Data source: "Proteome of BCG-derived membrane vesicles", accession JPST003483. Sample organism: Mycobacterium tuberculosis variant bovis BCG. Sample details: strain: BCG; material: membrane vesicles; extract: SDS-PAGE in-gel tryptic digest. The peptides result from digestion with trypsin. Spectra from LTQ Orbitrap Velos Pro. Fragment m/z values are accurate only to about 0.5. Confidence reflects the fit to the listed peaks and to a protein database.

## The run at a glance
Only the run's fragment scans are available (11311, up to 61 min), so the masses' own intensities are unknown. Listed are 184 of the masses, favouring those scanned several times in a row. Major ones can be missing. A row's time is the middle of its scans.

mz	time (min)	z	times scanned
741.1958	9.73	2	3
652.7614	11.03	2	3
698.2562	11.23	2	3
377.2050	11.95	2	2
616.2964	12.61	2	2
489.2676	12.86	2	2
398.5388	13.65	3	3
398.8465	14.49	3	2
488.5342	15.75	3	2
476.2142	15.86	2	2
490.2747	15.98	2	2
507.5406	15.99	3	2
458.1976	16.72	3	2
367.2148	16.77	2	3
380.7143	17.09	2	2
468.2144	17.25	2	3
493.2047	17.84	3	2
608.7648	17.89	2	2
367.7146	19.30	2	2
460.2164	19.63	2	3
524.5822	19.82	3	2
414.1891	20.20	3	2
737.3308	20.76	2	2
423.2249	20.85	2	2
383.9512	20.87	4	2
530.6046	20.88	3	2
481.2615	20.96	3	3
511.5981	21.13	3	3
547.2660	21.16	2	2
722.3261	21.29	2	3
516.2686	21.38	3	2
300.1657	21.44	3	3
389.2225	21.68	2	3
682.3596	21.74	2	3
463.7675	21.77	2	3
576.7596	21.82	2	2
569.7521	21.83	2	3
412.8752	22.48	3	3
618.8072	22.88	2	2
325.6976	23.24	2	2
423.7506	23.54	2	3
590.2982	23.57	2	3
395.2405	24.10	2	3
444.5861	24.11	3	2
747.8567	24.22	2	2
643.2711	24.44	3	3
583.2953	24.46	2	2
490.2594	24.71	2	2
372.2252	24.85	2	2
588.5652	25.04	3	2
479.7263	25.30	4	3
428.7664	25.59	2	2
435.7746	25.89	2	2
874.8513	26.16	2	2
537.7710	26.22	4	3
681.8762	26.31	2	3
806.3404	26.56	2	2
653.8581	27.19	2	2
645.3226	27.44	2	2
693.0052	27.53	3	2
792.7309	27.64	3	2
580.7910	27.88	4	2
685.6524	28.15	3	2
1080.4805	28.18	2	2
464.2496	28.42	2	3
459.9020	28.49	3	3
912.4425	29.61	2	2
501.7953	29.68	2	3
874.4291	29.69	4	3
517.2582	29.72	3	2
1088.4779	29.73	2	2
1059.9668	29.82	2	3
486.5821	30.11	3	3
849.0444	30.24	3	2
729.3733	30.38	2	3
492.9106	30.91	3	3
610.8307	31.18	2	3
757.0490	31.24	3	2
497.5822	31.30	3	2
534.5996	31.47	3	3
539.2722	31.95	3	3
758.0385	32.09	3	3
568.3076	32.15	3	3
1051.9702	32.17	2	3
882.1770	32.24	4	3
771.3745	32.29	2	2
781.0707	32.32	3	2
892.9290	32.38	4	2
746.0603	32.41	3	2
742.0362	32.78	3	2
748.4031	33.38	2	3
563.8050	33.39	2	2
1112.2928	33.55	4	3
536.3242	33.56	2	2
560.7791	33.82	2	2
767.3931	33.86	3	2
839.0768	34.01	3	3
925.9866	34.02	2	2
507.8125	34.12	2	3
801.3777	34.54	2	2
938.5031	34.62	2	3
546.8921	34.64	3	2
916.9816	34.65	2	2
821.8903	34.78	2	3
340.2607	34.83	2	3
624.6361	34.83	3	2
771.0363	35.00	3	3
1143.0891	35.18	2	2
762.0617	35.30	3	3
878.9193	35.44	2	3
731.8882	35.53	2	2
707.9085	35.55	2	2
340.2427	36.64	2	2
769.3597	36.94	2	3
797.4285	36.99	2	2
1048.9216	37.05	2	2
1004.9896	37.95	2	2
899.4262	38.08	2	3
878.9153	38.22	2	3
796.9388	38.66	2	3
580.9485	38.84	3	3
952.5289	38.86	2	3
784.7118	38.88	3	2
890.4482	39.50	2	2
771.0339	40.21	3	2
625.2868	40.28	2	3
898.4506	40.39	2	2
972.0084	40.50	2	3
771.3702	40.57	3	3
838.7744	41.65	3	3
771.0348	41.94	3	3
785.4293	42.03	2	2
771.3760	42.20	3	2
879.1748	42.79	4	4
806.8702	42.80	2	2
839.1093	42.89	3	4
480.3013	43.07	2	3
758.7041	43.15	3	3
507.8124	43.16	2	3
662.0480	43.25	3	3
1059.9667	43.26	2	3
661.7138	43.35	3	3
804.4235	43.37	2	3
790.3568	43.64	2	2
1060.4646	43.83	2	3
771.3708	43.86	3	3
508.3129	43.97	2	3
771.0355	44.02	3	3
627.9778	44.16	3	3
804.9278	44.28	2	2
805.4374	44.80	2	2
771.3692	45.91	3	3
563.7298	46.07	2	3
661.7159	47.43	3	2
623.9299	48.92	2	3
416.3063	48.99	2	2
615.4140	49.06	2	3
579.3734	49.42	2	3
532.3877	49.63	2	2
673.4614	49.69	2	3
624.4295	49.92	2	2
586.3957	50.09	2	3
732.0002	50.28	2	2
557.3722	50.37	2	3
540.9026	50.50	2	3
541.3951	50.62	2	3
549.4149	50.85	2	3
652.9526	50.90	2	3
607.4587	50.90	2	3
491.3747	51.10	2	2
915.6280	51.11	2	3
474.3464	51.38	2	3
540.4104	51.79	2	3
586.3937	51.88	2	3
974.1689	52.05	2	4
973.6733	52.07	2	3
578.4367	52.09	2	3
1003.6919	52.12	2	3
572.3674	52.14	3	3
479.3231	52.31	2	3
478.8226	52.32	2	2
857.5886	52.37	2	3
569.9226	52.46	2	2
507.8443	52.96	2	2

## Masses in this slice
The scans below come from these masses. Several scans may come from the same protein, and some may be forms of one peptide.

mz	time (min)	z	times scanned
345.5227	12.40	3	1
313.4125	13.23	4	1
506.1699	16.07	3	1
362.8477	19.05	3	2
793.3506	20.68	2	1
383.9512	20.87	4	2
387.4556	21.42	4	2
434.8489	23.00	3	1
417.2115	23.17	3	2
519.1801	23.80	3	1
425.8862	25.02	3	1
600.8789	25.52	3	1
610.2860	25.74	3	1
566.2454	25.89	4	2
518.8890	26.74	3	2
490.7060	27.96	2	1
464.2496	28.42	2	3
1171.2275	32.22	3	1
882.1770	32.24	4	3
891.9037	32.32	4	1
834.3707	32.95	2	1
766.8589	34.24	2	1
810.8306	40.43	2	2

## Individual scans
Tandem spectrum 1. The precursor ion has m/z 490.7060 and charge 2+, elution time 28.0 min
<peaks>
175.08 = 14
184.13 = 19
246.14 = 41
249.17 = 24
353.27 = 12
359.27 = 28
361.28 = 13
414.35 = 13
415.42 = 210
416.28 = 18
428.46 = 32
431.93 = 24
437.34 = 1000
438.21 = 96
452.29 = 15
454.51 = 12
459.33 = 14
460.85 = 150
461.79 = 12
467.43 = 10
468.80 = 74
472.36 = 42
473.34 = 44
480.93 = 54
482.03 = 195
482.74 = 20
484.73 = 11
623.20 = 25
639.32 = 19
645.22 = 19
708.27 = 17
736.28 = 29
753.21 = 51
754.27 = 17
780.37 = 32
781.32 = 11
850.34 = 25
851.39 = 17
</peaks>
Fragment annotation: 246.14 (y2), 249.17 (a2), 359.27 (y3), 482.03 (precursor-H2O^2+)
Proposed sequence: YLYEIAR and an iron(III) ion in place of three protons (+52.911 Da), position not fixed by the fragments 30%
Source protein: Albumin (ALB, P02769, Bos taurus), a common contaminant, if the peptide is right

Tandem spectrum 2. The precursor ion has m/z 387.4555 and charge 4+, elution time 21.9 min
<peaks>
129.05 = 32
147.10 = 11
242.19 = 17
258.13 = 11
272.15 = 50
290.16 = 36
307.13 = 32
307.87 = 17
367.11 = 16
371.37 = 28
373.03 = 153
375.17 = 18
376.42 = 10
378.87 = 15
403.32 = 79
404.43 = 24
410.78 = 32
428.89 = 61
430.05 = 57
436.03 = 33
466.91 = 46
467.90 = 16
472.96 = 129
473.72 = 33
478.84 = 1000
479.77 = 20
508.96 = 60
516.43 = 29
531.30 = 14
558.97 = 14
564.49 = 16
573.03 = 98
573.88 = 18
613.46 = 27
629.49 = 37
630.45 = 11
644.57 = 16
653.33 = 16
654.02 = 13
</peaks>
Fragment annotation: 272.15 (y2-H2O), 290.16 (y2), 403.32 (y3), 404.43 (y3 iso1), 428.89 (y7^2+), 472.96 (y11-H2O^3+ or y11-NH3^3+), 478.84 (y11^3+), 508.96 (y8^2+), 516.43 (y4), 573.03 (b9^2+), 613.46 (y5), 629.49 (b10^2+)
Proposed sequence: LKEC(+57.02)C(+57.02)DKPLLE(+14.02)K 90%
Source protein: Albumin (ALB, P02769, Bos taurus), a common contaminant

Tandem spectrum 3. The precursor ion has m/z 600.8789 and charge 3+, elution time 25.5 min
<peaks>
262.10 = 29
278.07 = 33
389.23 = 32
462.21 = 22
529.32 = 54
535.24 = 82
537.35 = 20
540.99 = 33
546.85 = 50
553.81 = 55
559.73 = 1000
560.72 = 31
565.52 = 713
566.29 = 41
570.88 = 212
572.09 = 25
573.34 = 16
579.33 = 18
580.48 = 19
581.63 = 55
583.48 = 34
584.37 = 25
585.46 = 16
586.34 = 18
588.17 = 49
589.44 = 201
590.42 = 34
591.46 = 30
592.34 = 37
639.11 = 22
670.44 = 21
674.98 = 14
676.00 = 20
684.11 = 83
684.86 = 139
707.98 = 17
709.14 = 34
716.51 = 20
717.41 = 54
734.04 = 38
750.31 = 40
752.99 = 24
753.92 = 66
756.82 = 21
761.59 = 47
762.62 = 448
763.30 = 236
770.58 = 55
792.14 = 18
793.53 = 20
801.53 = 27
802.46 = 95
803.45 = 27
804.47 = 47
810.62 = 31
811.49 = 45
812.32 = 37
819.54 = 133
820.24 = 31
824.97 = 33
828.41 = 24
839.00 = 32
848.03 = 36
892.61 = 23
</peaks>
Fragment annotation: 262.10 (y2), 278.07 (b2), 462.21 (y4), 684.11 (y10^2+), 750.31 (y6), 762.62 (y12^2+), 819.54 (y13^2+)
Proposed sequence: YNGVFQEC(+57.02)C(+57.02)QAEDK, carrying an iron(III) ion in place of three protons (+52.911 Da) at an undetermined site 90%
Source protein: Albumin (ALB, P02769, Bos taurus), a common contaminant

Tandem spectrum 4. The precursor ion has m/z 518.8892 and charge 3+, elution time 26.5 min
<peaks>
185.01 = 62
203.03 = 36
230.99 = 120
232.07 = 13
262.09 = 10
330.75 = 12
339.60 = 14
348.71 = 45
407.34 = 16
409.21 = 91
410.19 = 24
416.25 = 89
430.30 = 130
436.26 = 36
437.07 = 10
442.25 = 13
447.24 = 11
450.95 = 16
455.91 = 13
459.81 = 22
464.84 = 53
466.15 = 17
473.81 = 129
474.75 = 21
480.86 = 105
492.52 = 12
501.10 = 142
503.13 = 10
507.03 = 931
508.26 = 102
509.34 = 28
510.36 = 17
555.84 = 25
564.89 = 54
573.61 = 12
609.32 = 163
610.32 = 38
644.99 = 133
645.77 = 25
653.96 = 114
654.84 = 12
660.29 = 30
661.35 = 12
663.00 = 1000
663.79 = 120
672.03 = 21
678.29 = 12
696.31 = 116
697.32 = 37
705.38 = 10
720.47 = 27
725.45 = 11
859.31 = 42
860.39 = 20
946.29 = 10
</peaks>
Fragment annotation: 203.03 (a2), 230.99 (b2), 409.21 (y3), 410.19 (y3 iso1), 430.30 (b7^2+ or y7^2+), 464.84 (b8-H2O^2+), 473.81 (b8^2+), 480.86 (y12^3+), 508.26 (y4), 509.34 (y4 iso1), 564.89 (b10-H2O^2+), 609.32 (y5), 610.32 (y5 iso1), 653.96 (y11-H2O^2+), 663.00 (y11^2+), 696.31 (y6 or b6), 720.47 (y12^2+), 946.29 (b8)
Proposed sequence: DDPHAC(+57.02)YSTVFDK 99%
Source protein: Albumin (ALB, P02769, Bos taurus), a common contaminant

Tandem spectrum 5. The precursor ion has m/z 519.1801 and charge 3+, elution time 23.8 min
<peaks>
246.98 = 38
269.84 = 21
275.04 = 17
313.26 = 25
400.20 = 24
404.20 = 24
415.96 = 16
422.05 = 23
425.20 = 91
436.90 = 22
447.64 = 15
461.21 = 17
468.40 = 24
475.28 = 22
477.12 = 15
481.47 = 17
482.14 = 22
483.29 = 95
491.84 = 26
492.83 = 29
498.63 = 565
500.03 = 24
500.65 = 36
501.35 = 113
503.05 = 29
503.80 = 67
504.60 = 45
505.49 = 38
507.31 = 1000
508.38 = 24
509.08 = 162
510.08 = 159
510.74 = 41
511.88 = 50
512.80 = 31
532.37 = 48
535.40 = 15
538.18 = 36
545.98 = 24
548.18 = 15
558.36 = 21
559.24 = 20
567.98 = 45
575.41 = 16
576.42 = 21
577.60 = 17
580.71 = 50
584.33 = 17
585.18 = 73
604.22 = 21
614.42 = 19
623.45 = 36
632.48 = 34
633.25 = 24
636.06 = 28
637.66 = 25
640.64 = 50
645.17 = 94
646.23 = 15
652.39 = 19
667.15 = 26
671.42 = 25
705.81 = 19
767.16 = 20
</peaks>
Fragment annotation: 422.05 (b3), 425.20 (y6^2+), 538.18 (y4)
Proposed sequence: EYEATLEEC(+57.02)C(+57.02)AK + an iron(III) ion in place of three protons (+52.911 Da) (site open) 40%
Source protein: Albumin (ALB, P02769, Bos taurus), a common contaminant, if the peptide is right

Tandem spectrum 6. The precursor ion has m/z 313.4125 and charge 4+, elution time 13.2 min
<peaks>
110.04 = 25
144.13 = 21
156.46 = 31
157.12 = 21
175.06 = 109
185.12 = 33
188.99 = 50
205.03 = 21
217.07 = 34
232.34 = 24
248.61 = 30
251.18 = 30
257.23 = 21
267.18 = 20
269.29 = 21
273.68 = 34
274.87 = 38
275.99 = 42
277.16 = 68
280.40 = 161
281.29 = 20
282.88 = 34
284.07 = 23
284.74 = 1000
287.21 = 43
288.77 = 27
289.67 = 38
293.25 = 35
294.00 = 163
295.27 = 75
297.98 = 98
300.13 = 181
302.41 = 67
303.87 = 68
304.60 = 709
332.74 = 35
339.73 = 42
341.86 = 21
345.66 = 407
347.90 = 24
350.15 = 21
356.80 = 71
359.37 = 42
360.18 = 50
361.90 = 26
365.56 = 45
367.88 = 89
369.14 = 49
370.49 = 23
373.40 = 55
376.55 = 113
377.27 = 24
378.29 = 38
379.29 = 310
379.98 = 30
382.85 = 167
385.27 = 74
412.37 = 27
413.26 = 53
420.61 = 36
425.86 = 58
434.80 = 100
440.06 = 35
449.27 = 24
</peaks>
Fragment annotation: 110.04 (Imm-H), 175.06 (y1), 217.07 (b2), 300.13 (y7^3+), 345.66 (y8^3+), 379.29 (y9^3+)
Proposed sequence: DTHKSEIAH(+57.02)R 30% or DTH(+57.02)KSEIAHR 15% or DTHKSE(+57.02)IAHR 10% or (+57.02)-DTHKSEIAHR 5%
Too few site-determining ions to place the modification firmly.
Source protein: Albumin (ALB, P02769, Bos taurus), a common contaminant, if the peptide is right

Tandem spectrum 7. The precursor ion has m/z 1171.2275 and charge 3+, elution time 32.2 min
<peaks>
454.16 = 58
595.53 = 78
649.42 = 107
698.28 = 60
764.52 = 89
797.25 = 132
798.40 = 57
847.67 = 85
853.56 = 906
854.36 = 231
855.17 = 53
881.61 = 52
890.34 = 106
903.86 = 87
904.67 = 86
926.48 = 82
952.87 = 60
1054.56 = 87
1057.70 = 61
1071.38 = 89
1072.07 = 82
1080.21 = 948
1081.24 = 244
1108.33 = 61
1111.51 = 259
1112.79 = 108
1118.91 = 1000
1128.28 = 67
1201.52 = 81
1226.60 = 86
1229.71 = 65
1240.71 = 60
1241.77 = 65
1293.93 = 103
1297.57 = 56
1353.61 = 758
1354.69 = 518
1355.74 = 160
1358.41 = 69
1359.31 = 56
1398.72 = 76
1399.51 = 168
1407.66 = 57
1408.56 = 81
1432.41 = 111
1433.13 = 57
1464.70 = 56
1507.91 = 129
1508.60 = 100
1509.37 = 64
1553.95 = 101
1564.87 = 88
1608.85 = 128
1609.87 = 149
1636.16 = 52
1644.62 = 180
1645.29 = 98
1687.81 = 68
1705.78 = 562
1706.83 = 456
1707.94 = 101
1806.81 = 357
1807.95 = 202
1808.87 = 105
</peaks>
Fragment annotation: 649.42 (y5 or y11^2+), 698.28 (b6), 764.52 (y6), 797.25 (b7), 798.40 (b7 iso1), 847.67 (b15^2+), 853.56 (y15^2+), 903.86 (b16^2+), 926.48 (b8), 1054.56 (b9), 1057.70 (b19^2+), 1080.21 (y19^2+), 1108.33 (b20^2+), 1111.51 (y9), 1201.52 (b22^2+), 1226.60 (y10), 1229.71 (y22^2+), 1240.71 (b11), 1293.93 (y23^2+), 1297.57 (y11), 1353.61 (b12), 1354.69 (b12 iso1), 1358.41 (y24^2+), 1407.66 (y25^2+), 1432.41 (b26^2+), 1507.91 (y27^2+), 1553.95 (b28^2+), 1608.85 (y14), 1609.87 (y14 iso1), 1644.62 (y29^2+), 1687.81 (y15-H2O), 1705.78 (y15), 1706.83 (y15 iso1), 1806.81 (b16), 1807.95 (b16 iso1)
Proposed sequence: SHC(+57.02)IAEVEKDAIPENLPPLTADFAEDKDVC(+57.02)K 99%
Source protein: Albumin (ALB, P02769, Bos taurus), a common contaminant

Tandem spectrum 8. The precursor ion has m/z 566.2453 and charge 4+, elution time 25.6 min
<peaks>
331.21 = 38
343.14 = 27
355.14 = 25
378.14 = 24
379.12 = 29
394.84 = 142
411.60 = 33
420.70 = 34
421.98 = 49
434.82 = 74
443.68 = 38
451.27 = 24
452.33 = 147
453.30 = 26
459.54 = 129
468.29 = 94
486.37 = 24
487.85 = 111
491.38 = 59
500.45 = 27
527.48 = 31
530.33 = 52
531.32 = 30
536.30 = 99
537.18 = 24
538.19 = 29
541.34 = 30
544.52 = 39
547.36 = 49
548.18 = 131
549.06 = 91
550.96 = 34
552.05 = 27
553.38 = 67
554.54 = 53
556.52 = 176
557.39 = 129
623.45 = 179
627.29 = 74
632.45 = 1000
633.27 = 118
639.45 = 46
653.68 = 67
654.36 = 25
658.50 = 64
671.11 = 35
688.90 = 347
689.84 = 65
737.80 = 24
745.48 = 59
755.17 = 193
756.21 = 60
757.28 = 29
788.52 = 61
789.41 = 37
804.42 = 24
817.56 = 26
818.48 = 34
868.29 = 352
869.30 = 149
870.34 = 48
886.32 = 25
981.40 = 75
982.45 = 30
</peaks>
Fragment annotation: 331.21 (y3), 394.84 (y7^2+), 452.33 (y8^2+), 459.54 (y12^3+), 487.85 (y9^2+), 623.45 (y11-H2O^2+), 632.45 (y11^2+), 688.90 (y12^2+), 755.17 (b6-H2O), 756.21 (b6-H2O iso1), 788.52 (y7), 789.41 (y7 iso1), 868.29 (b7-H2O), 869.30 (b7-H2O iso1), 886.32 (b7), 981.40 (b8-H2O), 982.45 (b8-H2O iso1)
Proposed sequence: E(+14.02)C(+57.02)C(+57.02)HGDLLEC(+57.02)ADDRADLAK 70% or EC(+57.02)C(+57.02)HGD(+14.02)LLEC(+57.02)ADDRADLAK 15%
Too few site-determining ions to place the modification firmly.
Source protein: Albumin (ALB, P02769, Bos taurus), a common contaminant

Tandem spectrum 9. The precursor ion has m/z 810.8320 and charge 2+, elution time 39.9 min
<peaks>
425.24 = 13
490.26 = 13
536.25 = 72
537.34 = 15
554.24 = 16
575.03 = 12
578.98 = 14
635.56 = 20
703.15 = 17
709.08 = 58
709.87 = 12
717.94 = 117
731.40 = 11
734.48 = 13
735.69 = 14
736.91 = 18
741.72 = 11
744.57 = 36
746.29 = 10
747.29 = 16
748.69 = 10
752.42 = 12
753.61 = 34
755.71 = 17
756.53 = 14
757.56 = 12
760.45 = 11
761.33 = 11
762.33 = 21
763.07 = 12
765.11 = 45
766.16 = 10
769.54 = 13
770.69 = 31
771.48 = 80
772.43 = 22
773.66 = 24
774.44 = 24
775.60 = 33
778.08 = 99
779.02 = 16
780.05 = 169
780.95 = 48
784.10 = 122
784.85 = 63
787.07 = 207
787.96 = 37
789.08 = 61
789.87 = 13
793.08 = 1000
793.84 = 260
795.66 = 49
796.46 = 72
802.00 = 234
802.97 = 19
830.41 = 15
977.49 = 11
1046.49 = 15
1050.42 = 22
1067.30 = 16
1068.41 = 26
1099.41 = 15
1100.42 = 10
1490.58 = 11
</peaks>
Fragment annotation: 536.25 (y4-H2O), 537.34 (y4-H2O iso1), 717.94 (y12-H2O^2+), 802.00 (precursor-H2O^2+), 1050.42 (b9-NH3)
Proposed sequence: DAFLGSFLYEYSR with an iron(III) ion in place of three protons (+52.911 Da) (unlocalised) 40%
Source protein: Albumin (ALB, P02769, Bos taurus), a common contaminant, if the peptide is right

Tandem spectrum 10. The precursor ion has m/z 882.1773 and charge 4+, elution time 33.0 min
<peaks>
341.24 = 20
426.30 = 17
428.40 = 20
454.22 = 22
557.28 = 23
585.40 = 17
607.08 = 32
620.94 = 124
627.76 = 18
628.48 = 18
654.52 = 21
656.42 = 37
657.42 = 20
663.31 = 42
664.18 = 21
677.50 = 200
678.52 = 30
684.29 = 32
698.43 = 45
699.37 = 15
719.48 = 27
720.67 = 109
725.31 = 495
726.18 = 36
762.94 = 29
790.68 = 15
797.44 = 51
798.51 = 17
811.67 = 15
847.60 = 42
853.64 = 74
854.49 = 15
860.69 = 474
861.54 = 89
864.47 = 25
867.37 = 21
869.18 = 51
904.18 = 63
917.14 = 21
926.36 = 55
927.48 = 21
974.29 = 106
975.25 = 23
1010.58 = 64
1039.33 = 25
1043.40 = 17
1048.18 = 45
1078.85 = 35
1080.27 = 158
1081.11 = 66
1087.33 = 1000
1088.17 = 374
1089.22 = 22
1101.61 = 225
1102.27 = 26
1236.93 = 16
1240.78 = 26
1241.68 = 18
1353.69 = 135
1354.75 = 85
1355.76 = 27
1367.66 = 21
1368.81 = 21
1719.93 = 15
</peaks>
Fragment annotation: 454.22 (y7^2+), 620.94 (b11^2+ or y10^2+), 656.42 (y11^2+), 663.31 (y5), 664.18 (y5 iso1), 677.50 (b12^2+), 698.43 (b6), 699.37 (b6 iso1), 725.31 (y19^3+), 797.44 (b7), 798.51 (b7 iso1), 847.60 (b15^2+), 860.69 (y15^2+), 904.18 (b16^2+), 926.36 (b8), 927.48 (b8 iso1), 974.29 (y17^2+), 1087.33 (y19^2+), 1101.61 (y29^3+), 1353.69 (b12), 1354.75 (b12 iso1), 1719.93 (y15)
Proposed sequence: SHC(+57.02)IAEVEKDAIPENLPPLTADFAEDK(+14.02)DVC(+57.02)K 25% or SHC(+57.02)IAEVEKDAIPENLPPLTADFAEDKD(+14.02)VC(+57.02)K 25% or SHC(+57.02)IAEVEKDAIPENLPPLTADFAE(+14.02)DKDVC(+57.02)K 25% or SHC(+57.02)IAEVEKDAIPENLPPLTADFAED(+14.02)KDVC(+57.02)K 5%
Too few site-determining ions to place the modification firmly.
Source protein: Albumin (ALB, P02769, Bos taurus), a common contaminant, if the peptide is right

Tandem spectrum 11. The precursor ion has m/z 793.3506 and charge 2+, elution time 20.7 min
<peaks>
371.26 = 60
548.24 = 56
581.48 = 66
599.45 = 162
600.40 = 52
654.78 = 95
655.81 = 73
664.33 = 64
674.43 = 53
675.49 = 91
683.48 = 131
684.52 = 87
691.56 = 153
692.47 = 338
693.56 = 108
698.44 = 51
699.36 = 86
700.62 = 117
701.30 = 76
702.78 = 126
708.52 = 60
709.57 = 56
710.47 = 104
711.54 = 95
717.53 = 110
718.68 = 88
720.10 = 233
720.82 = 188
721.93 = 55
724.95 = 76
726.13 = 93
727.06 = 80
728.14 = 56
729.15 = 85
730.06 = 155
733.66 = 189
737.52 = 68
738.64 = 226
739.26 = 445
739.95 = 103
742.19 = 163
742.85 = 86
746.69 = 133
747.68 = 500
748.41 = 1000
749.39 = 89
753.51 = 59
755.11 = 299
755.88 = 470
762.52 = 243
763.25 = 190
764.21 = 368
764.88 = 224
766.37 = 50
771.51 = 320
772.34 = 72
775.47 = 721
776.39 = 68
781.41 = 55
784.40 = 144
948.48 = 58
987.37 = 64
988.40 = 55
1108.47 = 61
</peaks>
Fragment annotation: 581.48 (y5-H2O), 599.45 (y5), 600.40 (y5 iso1), 674.43 (b5-NH3), 710.47 (y6-NH3), 784.40 (precursor-H2O^2+), 987.37 (b7)
Proposed sequence: LKEC(+57.02)C(+57.02)DKPLLEK + an iron(III) ion in place of three protons (+52.911 Da) (site open) 40%
Source protein: Albumin (ALB, P02769, Bos taurus), a common contaminant, if the peptide is right

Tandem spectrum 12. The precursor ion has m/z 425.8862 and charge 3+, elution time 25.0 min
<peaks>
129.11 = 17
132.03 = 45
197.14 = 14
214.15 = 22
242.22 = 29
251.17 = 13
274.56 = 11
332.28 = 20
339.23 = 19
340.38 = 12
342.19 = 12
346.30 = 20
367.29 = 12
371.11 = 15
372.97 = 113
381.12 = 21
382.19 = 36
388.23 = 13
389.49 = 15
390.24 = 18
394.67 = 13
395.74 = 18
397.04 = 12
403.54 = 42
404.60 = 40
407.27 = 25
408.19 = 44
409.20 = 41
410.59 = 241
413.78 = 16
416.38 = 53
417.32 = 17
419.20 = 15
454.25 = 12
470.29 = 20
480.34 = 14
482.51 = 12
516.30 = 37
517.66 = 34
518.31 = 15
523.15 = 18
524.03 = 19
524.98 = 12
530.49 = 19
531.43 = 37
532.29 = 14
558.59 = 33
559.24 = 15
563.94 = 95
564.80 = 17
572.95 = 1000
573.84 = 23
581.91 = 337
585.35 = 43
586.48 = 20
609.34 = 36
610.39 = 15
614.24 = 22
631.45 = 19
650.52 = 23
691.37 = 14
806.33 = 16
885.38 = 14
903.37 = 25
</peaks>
Compared with scan 2, the neutral mass is about 271.16 Da lighter. Shared peaks include scan 2's b9^2+. Moved by the same mass, divided by the ion's charge: scan 2's y3 to 132.03 (y1 here), y8^2+ to 372.97 (y6^2+ here).
Fragment annotation: 132.03 (y1), 214.15 (a2), 242.22 (b2), 372.97 (y6^2+), 470.29 (y4), 516.30 (b8^2+), 517.66 (y8^2+), 531.43 (b4), 532.29 (b4 iso1), 563.94 (b9-H2O^2+), 572.95 (b9^2+), 581.91 (y9^2+), 585.35 (y5), 586.48 (y5 iso1)
Proposed sequence: LKEC(+57.02)C(+57.02)DKPLL 99%
Source protein: Albumin (ALB, P02769, Bos taurus), a common contaminant

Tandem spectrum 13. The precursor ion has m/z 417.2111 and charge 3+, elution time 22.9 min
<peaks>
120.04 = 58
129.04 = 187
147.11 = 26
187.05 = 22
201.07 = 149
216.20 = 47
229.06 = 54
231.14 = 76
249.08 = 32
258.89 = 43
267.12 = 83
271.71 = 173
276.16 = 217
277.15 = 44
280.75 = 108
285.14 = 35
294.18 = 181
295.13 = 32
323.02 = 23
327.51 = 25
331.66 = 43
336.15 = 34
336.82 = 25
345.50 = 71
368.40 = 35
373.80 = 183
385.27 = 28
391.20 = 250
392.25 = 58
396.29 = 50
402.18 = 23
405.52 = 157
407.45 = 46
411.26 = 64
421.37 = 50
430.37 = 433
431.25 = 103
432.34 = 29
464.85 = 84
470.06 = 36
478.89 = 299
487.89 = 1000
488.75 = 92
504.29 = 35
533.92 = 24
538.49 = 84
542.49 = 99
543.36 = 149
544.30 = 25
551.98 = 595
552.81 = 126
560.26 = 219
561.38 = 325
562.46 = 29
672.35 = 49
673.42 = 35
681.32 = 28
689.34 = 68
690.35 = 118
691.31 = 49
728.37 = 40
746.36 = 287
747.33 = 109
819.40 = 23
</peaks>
Fragment annotation: 129.04 (y1-H2O), 147.11 (y1), 276.16 (b2), 280.75 (y4^2+), 294.18 (y2), 373.80 (y6^2+), 391.20 (b3), 392.25 (b3 iso1), 430.37 (y7^2+), 431.25 (y3), 432.34 (y3 iso1), 478.89 (b8^2+ or y8-H2O^2+), 487.89 (y8^2+), 504.29 (b4), 551.98 (y9^2+), 560.26 (y4), 561.38 (b5), 562.46 (b5 iso1), 689.34 (y5), 690.35 (b6), 691.31 (b6 iso1), 728.37 (y6-H2O), 746.36 (y6), 747.33 (y6 iso1), 819.40 (b7)
Proposed sequence: FKDLGEEHFK 99%
Source protein: Albumin (ALB, P02769, Bos taurus), a common contaminant

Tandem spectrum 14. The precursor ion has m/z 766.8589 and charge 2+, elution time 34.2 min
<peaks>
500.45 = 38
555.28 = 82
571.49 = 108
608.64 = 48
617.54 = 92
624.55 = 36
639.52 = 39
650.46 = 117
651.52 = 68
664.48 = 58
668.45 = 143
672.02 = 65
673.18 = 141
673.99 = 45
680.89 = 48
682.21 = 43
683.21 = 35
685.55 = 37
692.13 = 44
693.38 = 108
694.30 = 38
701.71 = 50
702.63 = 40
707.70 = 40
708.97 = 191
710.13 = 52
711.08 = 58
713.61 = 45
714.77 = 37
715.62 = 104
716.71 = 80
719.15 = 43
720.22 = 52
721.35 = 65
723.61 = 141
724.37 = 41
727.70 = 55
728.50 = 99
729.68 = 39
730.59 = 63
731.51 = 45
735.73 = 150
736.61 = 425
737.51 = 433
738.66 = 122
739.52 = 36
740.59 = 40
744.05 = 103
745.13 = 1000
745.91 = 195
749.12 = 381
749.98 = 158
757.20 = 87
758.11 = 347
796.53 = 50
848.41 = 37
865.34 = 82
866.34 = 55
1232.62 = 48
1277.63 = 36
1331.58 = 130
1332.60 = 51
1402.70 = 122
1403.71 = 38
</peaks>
Fragment annotation: 500.45 (y4), 555.28 (b5-H2O), 571.49 (y5), 668.45 (y6-NH3), 685.55 (y6), 720.22 (b6), 758.11 (precursor-H2O^2+), 796.53 (y7-NH3), 848.41 (b7), 1402.70 (y12-NH3), 1403.71 (y12-NH3 iso1)
Proposed sequence: LGEYGFQNALIVR with an iron(III) ion in place of three protons (+52.911 Da) (unlocalised) 40%
Source protein: Albumin (ALB, P02769, Bos taurus), a common contaminant, if the peptide is right

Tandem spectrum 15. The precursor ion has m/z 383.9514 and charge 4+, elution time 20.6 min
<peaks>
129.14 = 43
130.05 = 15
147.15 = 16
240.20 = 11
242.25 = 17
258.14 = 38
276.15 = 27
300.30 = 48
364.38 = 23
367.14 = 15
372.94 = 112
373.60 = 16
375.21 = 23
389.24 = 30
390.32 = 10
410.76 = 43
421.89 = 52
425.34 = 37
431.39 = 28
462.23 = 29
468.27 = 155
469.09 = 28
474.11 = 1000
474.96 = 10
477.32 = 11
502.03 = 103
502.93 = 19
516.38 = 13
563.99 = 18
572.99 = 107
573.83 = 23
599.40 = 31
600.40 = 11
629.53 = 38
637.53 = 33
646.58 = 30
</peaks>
Against scan 2, this peptide measures about 14.02 Da lighter. Shared peaks include scan 2's b10^2+. Moved by the same mass, divided by the ion's charge: scan 2's y2 to 276.15, y3 to 389.24, y5 to 599.40, y7^2+ to 421.89, y8^2+ to 502.03.
Fragment annotation: 129.14 (y1-H2O), 258.14 (y2-H2O), 276.15 (y2), 300.30 (y5^2+), 364.38 (y6^2+), 389.24 (y3), 390.32 (y3 iso1), 421.89 (y7^2+), 474.11 (y11^3+), 502.03 (y8^2+), 572.99 (b9^2+ or y9-H2O^2+), 599.40 (y5), 600.40 (y5 iso1), 629.53 (b10^2+), 646.58 (y10^2+)
Proposed sequence: LKEC(+57.02)C(+57.02)DKPLLEK 99%
Source protein: Albumin (ALB, P02769, Bos taurus), a common contaminant

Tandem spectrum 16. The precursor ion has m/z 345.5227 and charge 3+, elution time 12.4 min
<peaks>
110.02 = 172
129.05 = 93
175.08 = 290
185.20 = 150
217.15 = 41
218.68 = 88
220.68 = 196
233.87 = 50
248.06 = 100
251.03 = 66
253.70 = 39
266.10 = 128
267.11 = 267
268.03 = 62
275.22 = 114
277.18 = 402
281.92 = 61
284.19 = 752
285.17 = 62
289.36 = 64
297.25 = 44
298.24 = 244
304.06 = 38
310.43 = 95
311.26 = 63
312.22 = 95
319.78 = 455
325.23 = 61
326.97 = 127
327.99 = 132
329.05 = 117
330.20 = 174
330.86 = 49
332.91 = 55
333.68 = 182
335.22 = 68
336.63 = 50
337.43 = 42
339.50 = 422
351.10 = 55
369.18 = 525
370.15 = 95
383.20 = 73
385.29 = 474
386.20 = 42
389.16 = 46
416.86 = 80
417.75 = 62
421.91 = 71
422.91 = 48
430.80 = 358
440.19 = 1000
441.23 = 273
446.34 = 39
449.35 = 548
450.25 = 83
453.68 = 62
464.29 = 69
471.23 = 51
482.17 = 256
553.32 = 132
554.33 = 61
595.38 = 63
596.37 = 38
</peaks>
Fragment annotation: 110.02 (Imm-H), 175.08 (y1), 185.20 (y2^2+ or y4^3+), 220.68 (y3^2+), 248.06 (b2-H2O), 266.10 (b2), 277.18 (y4^2+), 298.24 (b5^2+), 333.68 (b6^2+), 339.50 (precursor-H2O^3+), 369.18 (y2), 370.15 (y2 iso1), 385.29 (y6^2+), 430.80 (b7^2+), 440.19 (y3), 441.23 (y3 iso1), 449.35 (y7^2+), 482.17 (b4), 553.32 (y4), 554.33 (y4 iso1), 595.38 (b5)
Proposed sequence: HKSEIAH(+57.02)R 90%
Source protein: Albumin (ALB, P02769, Bos taurus), a common contaminant

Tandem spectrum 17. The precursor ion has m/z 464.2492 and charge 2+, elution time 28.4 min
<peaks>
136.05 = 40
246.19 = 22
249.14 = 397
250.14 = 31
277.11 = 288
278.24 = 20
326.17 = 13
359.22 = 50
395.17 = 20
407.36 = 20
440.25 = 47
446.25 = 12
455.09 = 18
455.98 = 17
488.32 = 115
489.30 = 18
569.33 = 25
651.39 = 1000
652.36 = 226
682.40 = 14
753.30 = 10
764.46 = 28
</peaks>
Fragment annotation: 246.19 (y2), 249.14 (a2), 277.11 (b2), 359.22 (y3), 440.25 (b3), 488.32 (y4), 489.30 (y4 iso1), 569.33 (b4), 651.39 (y5), 652.36 (y5 iso1), 682.40 (b5), 764.46 (y6)
Proposed sequence: YLYEIAR 99%
Source protein: Albumin (ALB, P02769, Bos taurus), a common contaminant

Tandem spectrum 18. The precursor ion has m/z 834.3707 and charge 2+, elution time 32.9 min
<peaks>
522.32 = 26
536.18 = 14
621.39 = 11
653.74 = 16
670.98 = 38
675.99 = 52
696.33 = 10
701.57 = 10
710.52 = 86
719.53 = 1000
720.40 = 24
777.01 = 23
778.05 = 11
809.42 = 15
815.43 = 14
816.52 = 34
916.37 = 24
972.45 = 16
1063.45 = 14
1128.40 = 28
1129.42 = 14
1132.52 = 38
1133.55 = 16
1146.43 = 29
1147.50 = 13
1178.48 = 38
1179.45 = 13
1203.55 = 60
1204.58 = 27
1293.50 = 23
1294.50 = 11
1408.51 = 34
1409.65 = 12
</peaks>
Against scan 4, this peptide measures about 113.08 Da heavier. Moved by the same mass, divided by the ion's charge: scan 4's y3 to 522.32 (y4 here), y11^2+ to 719.53 (y12^2+ here), y12^2+ to 777.01 (y13^2+ here).
Fragment annotation: 522.32 (y4), 536.18 (b5), 670.98 (y11^2+), 710.52 (y12-H2O^2+), 719.53 (y12^2+), 777.01 (y13^2+), 1128.40 (b10-H2O), 1132.52 (y9), 1133.55 (y9 iso1), 1146.43 (b10), 1147.50 (b10 iso1), 1203.55 (y10), 1204.58 (y10 iso1), 1293.50 (b11), 1294.50 (b11 iso1), 1408.51 (b12), 1409.65 (b12 iso1)
Proposed sequence: DDPHAC(+57.02)YSTVFDKL 99%
Source protein: Albumin (ALB, P02769, Bos taurus), a common contaminant

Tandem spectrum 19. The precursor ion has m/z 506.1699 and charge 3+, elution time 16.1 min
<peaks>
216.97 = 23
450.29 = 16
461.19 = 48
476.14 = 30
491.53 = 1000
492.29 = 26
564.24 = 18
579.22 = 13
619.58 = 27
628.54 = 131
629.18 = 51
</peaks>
Fragment annotation: 476.14 (y4-NH3), 564.24 (y5), 628.54 (y11^2+)
Proposed sequence: TC(+57.02)VADESHAGC(+57.02)EK and an iron(III) ion in place of three protons (+52.911 Da), position not fixed by the fragments 40%
Source protein: Albumin (ALB, P02769, Bos taurus), a common contaminant, if the peptide is right

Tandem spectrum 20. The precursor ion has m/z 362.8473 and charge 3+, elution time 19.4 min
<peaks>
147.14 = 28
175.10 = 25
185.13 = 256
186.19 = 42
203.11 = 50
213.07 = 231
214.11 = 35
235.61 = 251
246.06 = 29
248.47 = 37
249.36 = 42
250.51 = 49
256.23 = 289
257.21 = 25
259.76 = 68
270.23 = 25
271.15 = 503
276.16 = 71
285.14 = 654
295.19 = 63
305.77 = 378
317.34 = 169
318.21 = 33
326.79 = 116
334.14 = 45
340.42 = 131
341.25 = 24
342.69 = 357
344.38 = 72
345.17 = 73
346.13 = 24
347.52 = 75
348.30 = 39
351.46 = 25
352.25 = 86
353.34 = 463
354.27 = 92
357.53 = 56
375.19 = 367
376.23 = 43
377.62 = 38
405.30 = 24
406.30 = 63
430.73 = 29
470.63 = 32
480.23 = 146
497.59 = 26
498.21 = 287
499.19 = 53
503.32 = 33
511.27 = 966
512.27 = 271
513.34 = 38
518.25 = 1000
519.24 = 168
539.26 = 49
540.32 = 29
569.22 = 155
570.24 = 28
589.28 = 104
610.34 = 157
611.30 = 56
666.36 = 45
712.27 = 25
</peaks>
Fragment annotation: 147.14 (y1), 259.76 (y4^2+), 276.16 (y2), 285.14 (b5^2+), 295.19 (y5^2+), 342.69 (y6-H2O^2+), 375.19 (y3), 376.23 (y3 iso1), 498.21 (b4), 499.19 (b4 iso1), 518.25 (y4), 519.24 (y4 iso1), 569.22 (b5), 570.24 (b5 iso1), 589.28 (y5), 712.27 (b6)
Proposed sequence: SHC(+57.02)IAE(+14.02)VEK 90%
Source protein: Albumin (ALB, P02769, Bos taurus), a common contaminant

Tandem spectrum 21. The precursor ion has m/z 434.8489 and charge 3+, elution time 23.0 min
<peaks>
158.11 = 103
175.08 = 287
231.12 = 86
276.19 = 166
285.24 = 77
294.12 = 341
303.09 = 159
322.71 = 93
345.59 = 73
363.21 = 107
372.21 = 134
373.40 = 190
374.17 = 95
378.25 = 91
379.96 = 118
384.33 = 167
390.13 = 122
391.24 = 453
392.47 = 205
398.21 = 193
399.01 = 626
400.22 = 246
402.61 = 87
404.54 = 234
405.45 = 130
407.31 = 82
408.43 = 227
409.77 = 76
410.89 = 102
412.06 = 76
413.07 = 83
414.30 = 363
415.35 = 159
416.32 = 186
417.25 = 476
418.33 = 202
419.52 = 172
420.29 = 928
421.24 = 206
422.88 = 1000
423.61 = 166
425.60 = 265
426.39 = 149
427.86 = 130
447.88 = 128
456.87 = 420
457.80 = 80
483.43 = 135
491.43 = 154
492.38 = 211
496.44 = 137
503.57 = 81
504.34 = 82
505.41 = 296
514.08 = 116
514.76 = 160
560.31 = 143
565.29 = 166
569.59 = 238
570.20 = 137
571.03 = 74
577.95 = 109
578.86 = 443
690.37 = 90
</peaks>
Against scan 13, the neutral mass is about 52.91 Da heavier. Shared peaks include scan 13's b3, b4, y2 and y4. Shifted by that mass, divided by the ion's charge: scan 13's y7^2+ to 456.87.
Fragment annotation: 276.19 (b2 or y2-H2O), 294.12 (y2), 391.24 (b3), 456.87 (y7^2+), 504.34 (b4), 505.41 (b8^2+ or y8-H2O^2+), 560.31 (y4)
Proposed sequence: FKDLGEEHFK, carrying an iron(III) ion in place of three protons (+52.911 Da) at an undetermined site 90%
Source protein: Albumin (ALB, P02769, Bos taurus), a common contaminant

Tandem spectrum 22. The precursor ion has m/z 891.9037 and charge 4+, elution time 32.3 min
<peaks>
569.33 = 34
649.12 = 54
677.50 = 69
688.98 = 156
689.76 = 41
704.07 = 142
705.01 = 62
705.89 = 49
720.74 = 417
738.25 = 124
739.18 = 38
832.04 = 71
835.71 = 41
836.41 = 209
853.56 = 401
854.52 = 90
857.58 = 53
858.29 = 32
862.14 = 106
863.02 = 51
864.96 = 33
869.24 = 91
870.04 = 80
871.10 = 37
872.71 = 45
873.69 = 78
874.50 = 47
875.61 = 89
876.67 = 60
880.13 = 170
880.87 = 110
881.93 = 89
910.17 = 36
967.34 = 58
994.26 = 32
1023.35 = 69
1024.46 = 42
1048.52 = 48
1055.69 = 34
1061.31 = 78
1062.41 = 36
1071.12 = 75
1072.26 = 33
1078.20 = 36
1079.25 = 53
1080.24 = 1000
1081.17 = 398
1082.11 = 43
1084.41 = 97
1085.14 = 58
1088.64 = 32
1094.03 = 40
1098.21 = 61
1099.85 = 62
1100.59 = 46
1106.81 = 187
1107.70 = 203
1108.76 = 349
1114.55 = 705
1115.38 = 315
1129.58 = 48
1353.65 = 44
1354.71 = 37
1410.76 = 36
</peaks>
Fragment annotation: 569.33 (b5), 704.07 (b12^2+), 720.74 (y19^3+), 853.56 (y15^2+), 910.17 (y16^2+), 1080.24 (y19^2+), 1084.41 (b19^2+), 1114.55 (y29^3+)
Proposed sequence: SHC(+57.02)IAEVEKDAIPENLPPLTADFAEDKDVC(+57.02)K and an iron(III) ion in place of three protons (+52.911 Da), position not fixed by the fragments 40%
Source protein: Albumin (ALB, P02769, Bos taurus), a common contaminant, if the peptide is right

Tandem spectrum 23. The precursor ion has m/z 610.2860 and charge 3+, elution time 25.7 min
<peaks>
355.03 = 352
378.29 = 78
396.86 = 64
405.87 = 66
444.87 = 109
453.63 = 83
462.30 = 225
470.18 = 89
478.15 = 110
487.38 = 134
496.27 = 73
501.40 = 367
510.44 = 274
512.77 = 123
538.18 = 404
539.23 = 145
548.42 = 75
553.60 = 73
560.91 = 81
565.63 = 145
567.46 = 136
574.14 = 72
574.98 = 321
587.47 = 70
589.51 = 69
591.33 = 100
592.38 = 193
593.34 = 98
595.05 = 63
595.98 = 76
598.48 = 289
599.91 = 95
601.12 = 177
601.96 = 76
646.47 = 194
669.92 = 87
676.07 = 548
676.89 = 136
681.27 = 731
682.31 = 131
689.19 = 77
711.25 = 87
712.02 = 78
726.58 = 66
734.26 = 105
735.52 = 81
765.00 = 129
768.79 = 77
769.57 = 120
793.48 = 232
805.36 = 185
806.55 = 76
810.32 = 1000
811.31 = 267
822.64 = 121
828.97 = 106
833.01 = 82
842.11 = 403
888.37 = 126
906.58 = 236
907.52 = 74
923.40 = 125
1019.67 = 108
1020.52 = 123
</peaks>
Fragment annotation: 378.29 (y3), 405.87 (y6^2+), 444.87 (b8-H2O^2+), 462.30 (y7^2+), 501.40 (b9-H2O^2+), 510.44 (b9^2+), 512.77 (y8^2+), 538.18 (y4), 539.23 (y4 iso1), 548.42 (y9^2+), 574.98 (b10^2+), 646.47 (b11^2+), 681.27 (y5), 682.31 (y5 iso1), 726.58 (b12^2+), 805.36 (b7), 810.32 (y6), 811.31 (y6 iso1), 833.01 (b14-H2O^2+), 842.11 (b14^2+), 906.58 (b8), 907.52 (b8 iso1), 923.40 (y7), 1019.67 (b9)
Proposed sequence: LAKEYEATLEE(+14.02)C(+57.02)C(+57.02)AK 90%
Source protein: Albumin (ALB, P02769, Bos taurus), a common contaminant

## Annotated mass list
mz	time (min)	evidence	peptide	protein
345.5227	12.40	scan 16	HKSEIAH(+57.02)R	ALB of Bos taurus, a contaminant
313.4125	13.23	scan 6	DTHKSEIAH(+57.02)R (only a guess)	ALB of Bos taurus, a contaminant, if the peptide is right
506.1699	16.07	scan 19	TC(+57.02)VADESHAGC(+57.02)EK + an iron(III) ion in place of three protons (+52.911 Da) (site open) (only a guess)	ALB of Bos taurus, a contaminant, if the peptide is right
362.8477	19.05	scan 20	SHC(+57.02)IAE(+14.02)VEK	ALB of Bos taurus, a contaminant
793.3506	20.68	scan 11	LKEC(+57.02)C(+57.02)DKPLLEK plus an iron(III) ion in place of three protons (+52.911 Da), site not determined (only a guess)	ALB of Bos taurus, a contaminant, if the peptide is right
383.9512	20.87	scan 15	LKEC(+57.02)C(+57.02)DKPLLEK	ALB of Bos taurus, a contaminant
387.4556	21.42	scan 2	LKEC(+57.02)C(+57.02)DKPLLE(+14.02)K	ALB of Bos taurus, a contaminant
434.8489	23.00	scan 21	FKDLGEEHFK + an iron(III) ion in place of three protons (+52.911 Da) (site open)	ALB of Bos taurus, a contaminant
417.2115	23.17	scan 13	FKDLGEEHFK	ALB of Bos taurus, a contaminant
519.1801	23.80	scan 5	EYEATLEEC(+57.02)C(+57.02)AK + an iron(III) ion in place of three protons (+52.911 Da) (site open) (only a guess)	ALB of Bos taurus, a contaminant, if the peptide is right
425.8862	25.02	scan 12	LKEC(+57.02)C(+57.02)DKPLL	ALB of Bos taurus, a contaminant
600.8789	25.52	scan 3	YNGVFQEC(+57.02)C(+57.02)QAEDK + an iron(III) ion in place of three protons (+52.911 Da) (site open)	ALB of Bos taurus, a contaminant
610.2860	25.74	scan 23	LAKEYEATLEE(+14.02)C(+57.02)C(+57.02)AK	ALB of Bos taurus, a contaminant
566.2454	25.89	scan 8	E(+14.02)C(+57.02)C(+57.02)HGDLLEC(+57.02)ADDRADLAK (site uncertain)	ALB of Bos taurus, a contaminant
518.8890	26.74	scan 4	DDPHAC(+57.02)YSTVFDK	ALB of Bos taurus, a contaminant
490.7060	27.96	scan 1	YLYEIAR + an iron(III) ion in place of three protons (+52.911 Da) (site open) (only a guess)	ALB of Bos taurus, a contaminant, if the peptide is right
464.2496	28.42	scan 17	YLYEIAR	ALB of Bos taurus, a contaminant
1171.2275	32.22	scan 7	SHC(+57.02)IAEVEKDAIPENLPPLTADFAEDKDVC(+57.02)K	ALB of Bos taurus, a contaminant
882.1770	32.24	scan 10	SHC(+57.02)IAEVEKDAIPENLPPLTADFAEDK(+14.02)DVC(+57.02)K (only a guess)	ALB of Bos taurus, a contaminant, if the peptide is right
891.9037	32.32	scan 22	SHC(+57.02)IAEVEKDAIPENLPPLTADFAEDKDVC(+57.02)K with an iron(III) ion in place of three protons (+52.911 Da); the site is not settled (only a guess)	ALB of Bos taurus, a contaminant, if the peptide is right
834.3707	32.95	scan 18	DDPHAC(+57.02)YSTVFDKL	ALB of Bos taurus, a contaminant
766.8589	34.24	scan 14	LGEYGFQNALIVR plus an iron(III) ion in place of three protons (+52.911 Da), site not determined (only a guess)	ALB of Bos taurus, a contaminant, if the peptide is right
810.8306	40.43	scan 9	DAFLGSFLYEYSR with an iron(III) ion in place of three protons (+52.911 Da); the site is not settled (only a guess)	ALB of Bos taurus, a contaminant, if the peptide is right

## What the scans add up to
- Scans 2, 3, 4, 7, 8, 12, 13, 15, 16, 17, 18, 20, 21 and 23: 12 peptides of Albumin (ALB, P02769, Bos taurus), a common contaminant. These scans cover residues 27-44, 161-167, 184-197, 267-285, 298-340 and 372-400 of its 607 residues. Scans 1, 5, 6, 9, 10, 11, 14, 19 and 22 may belong here too.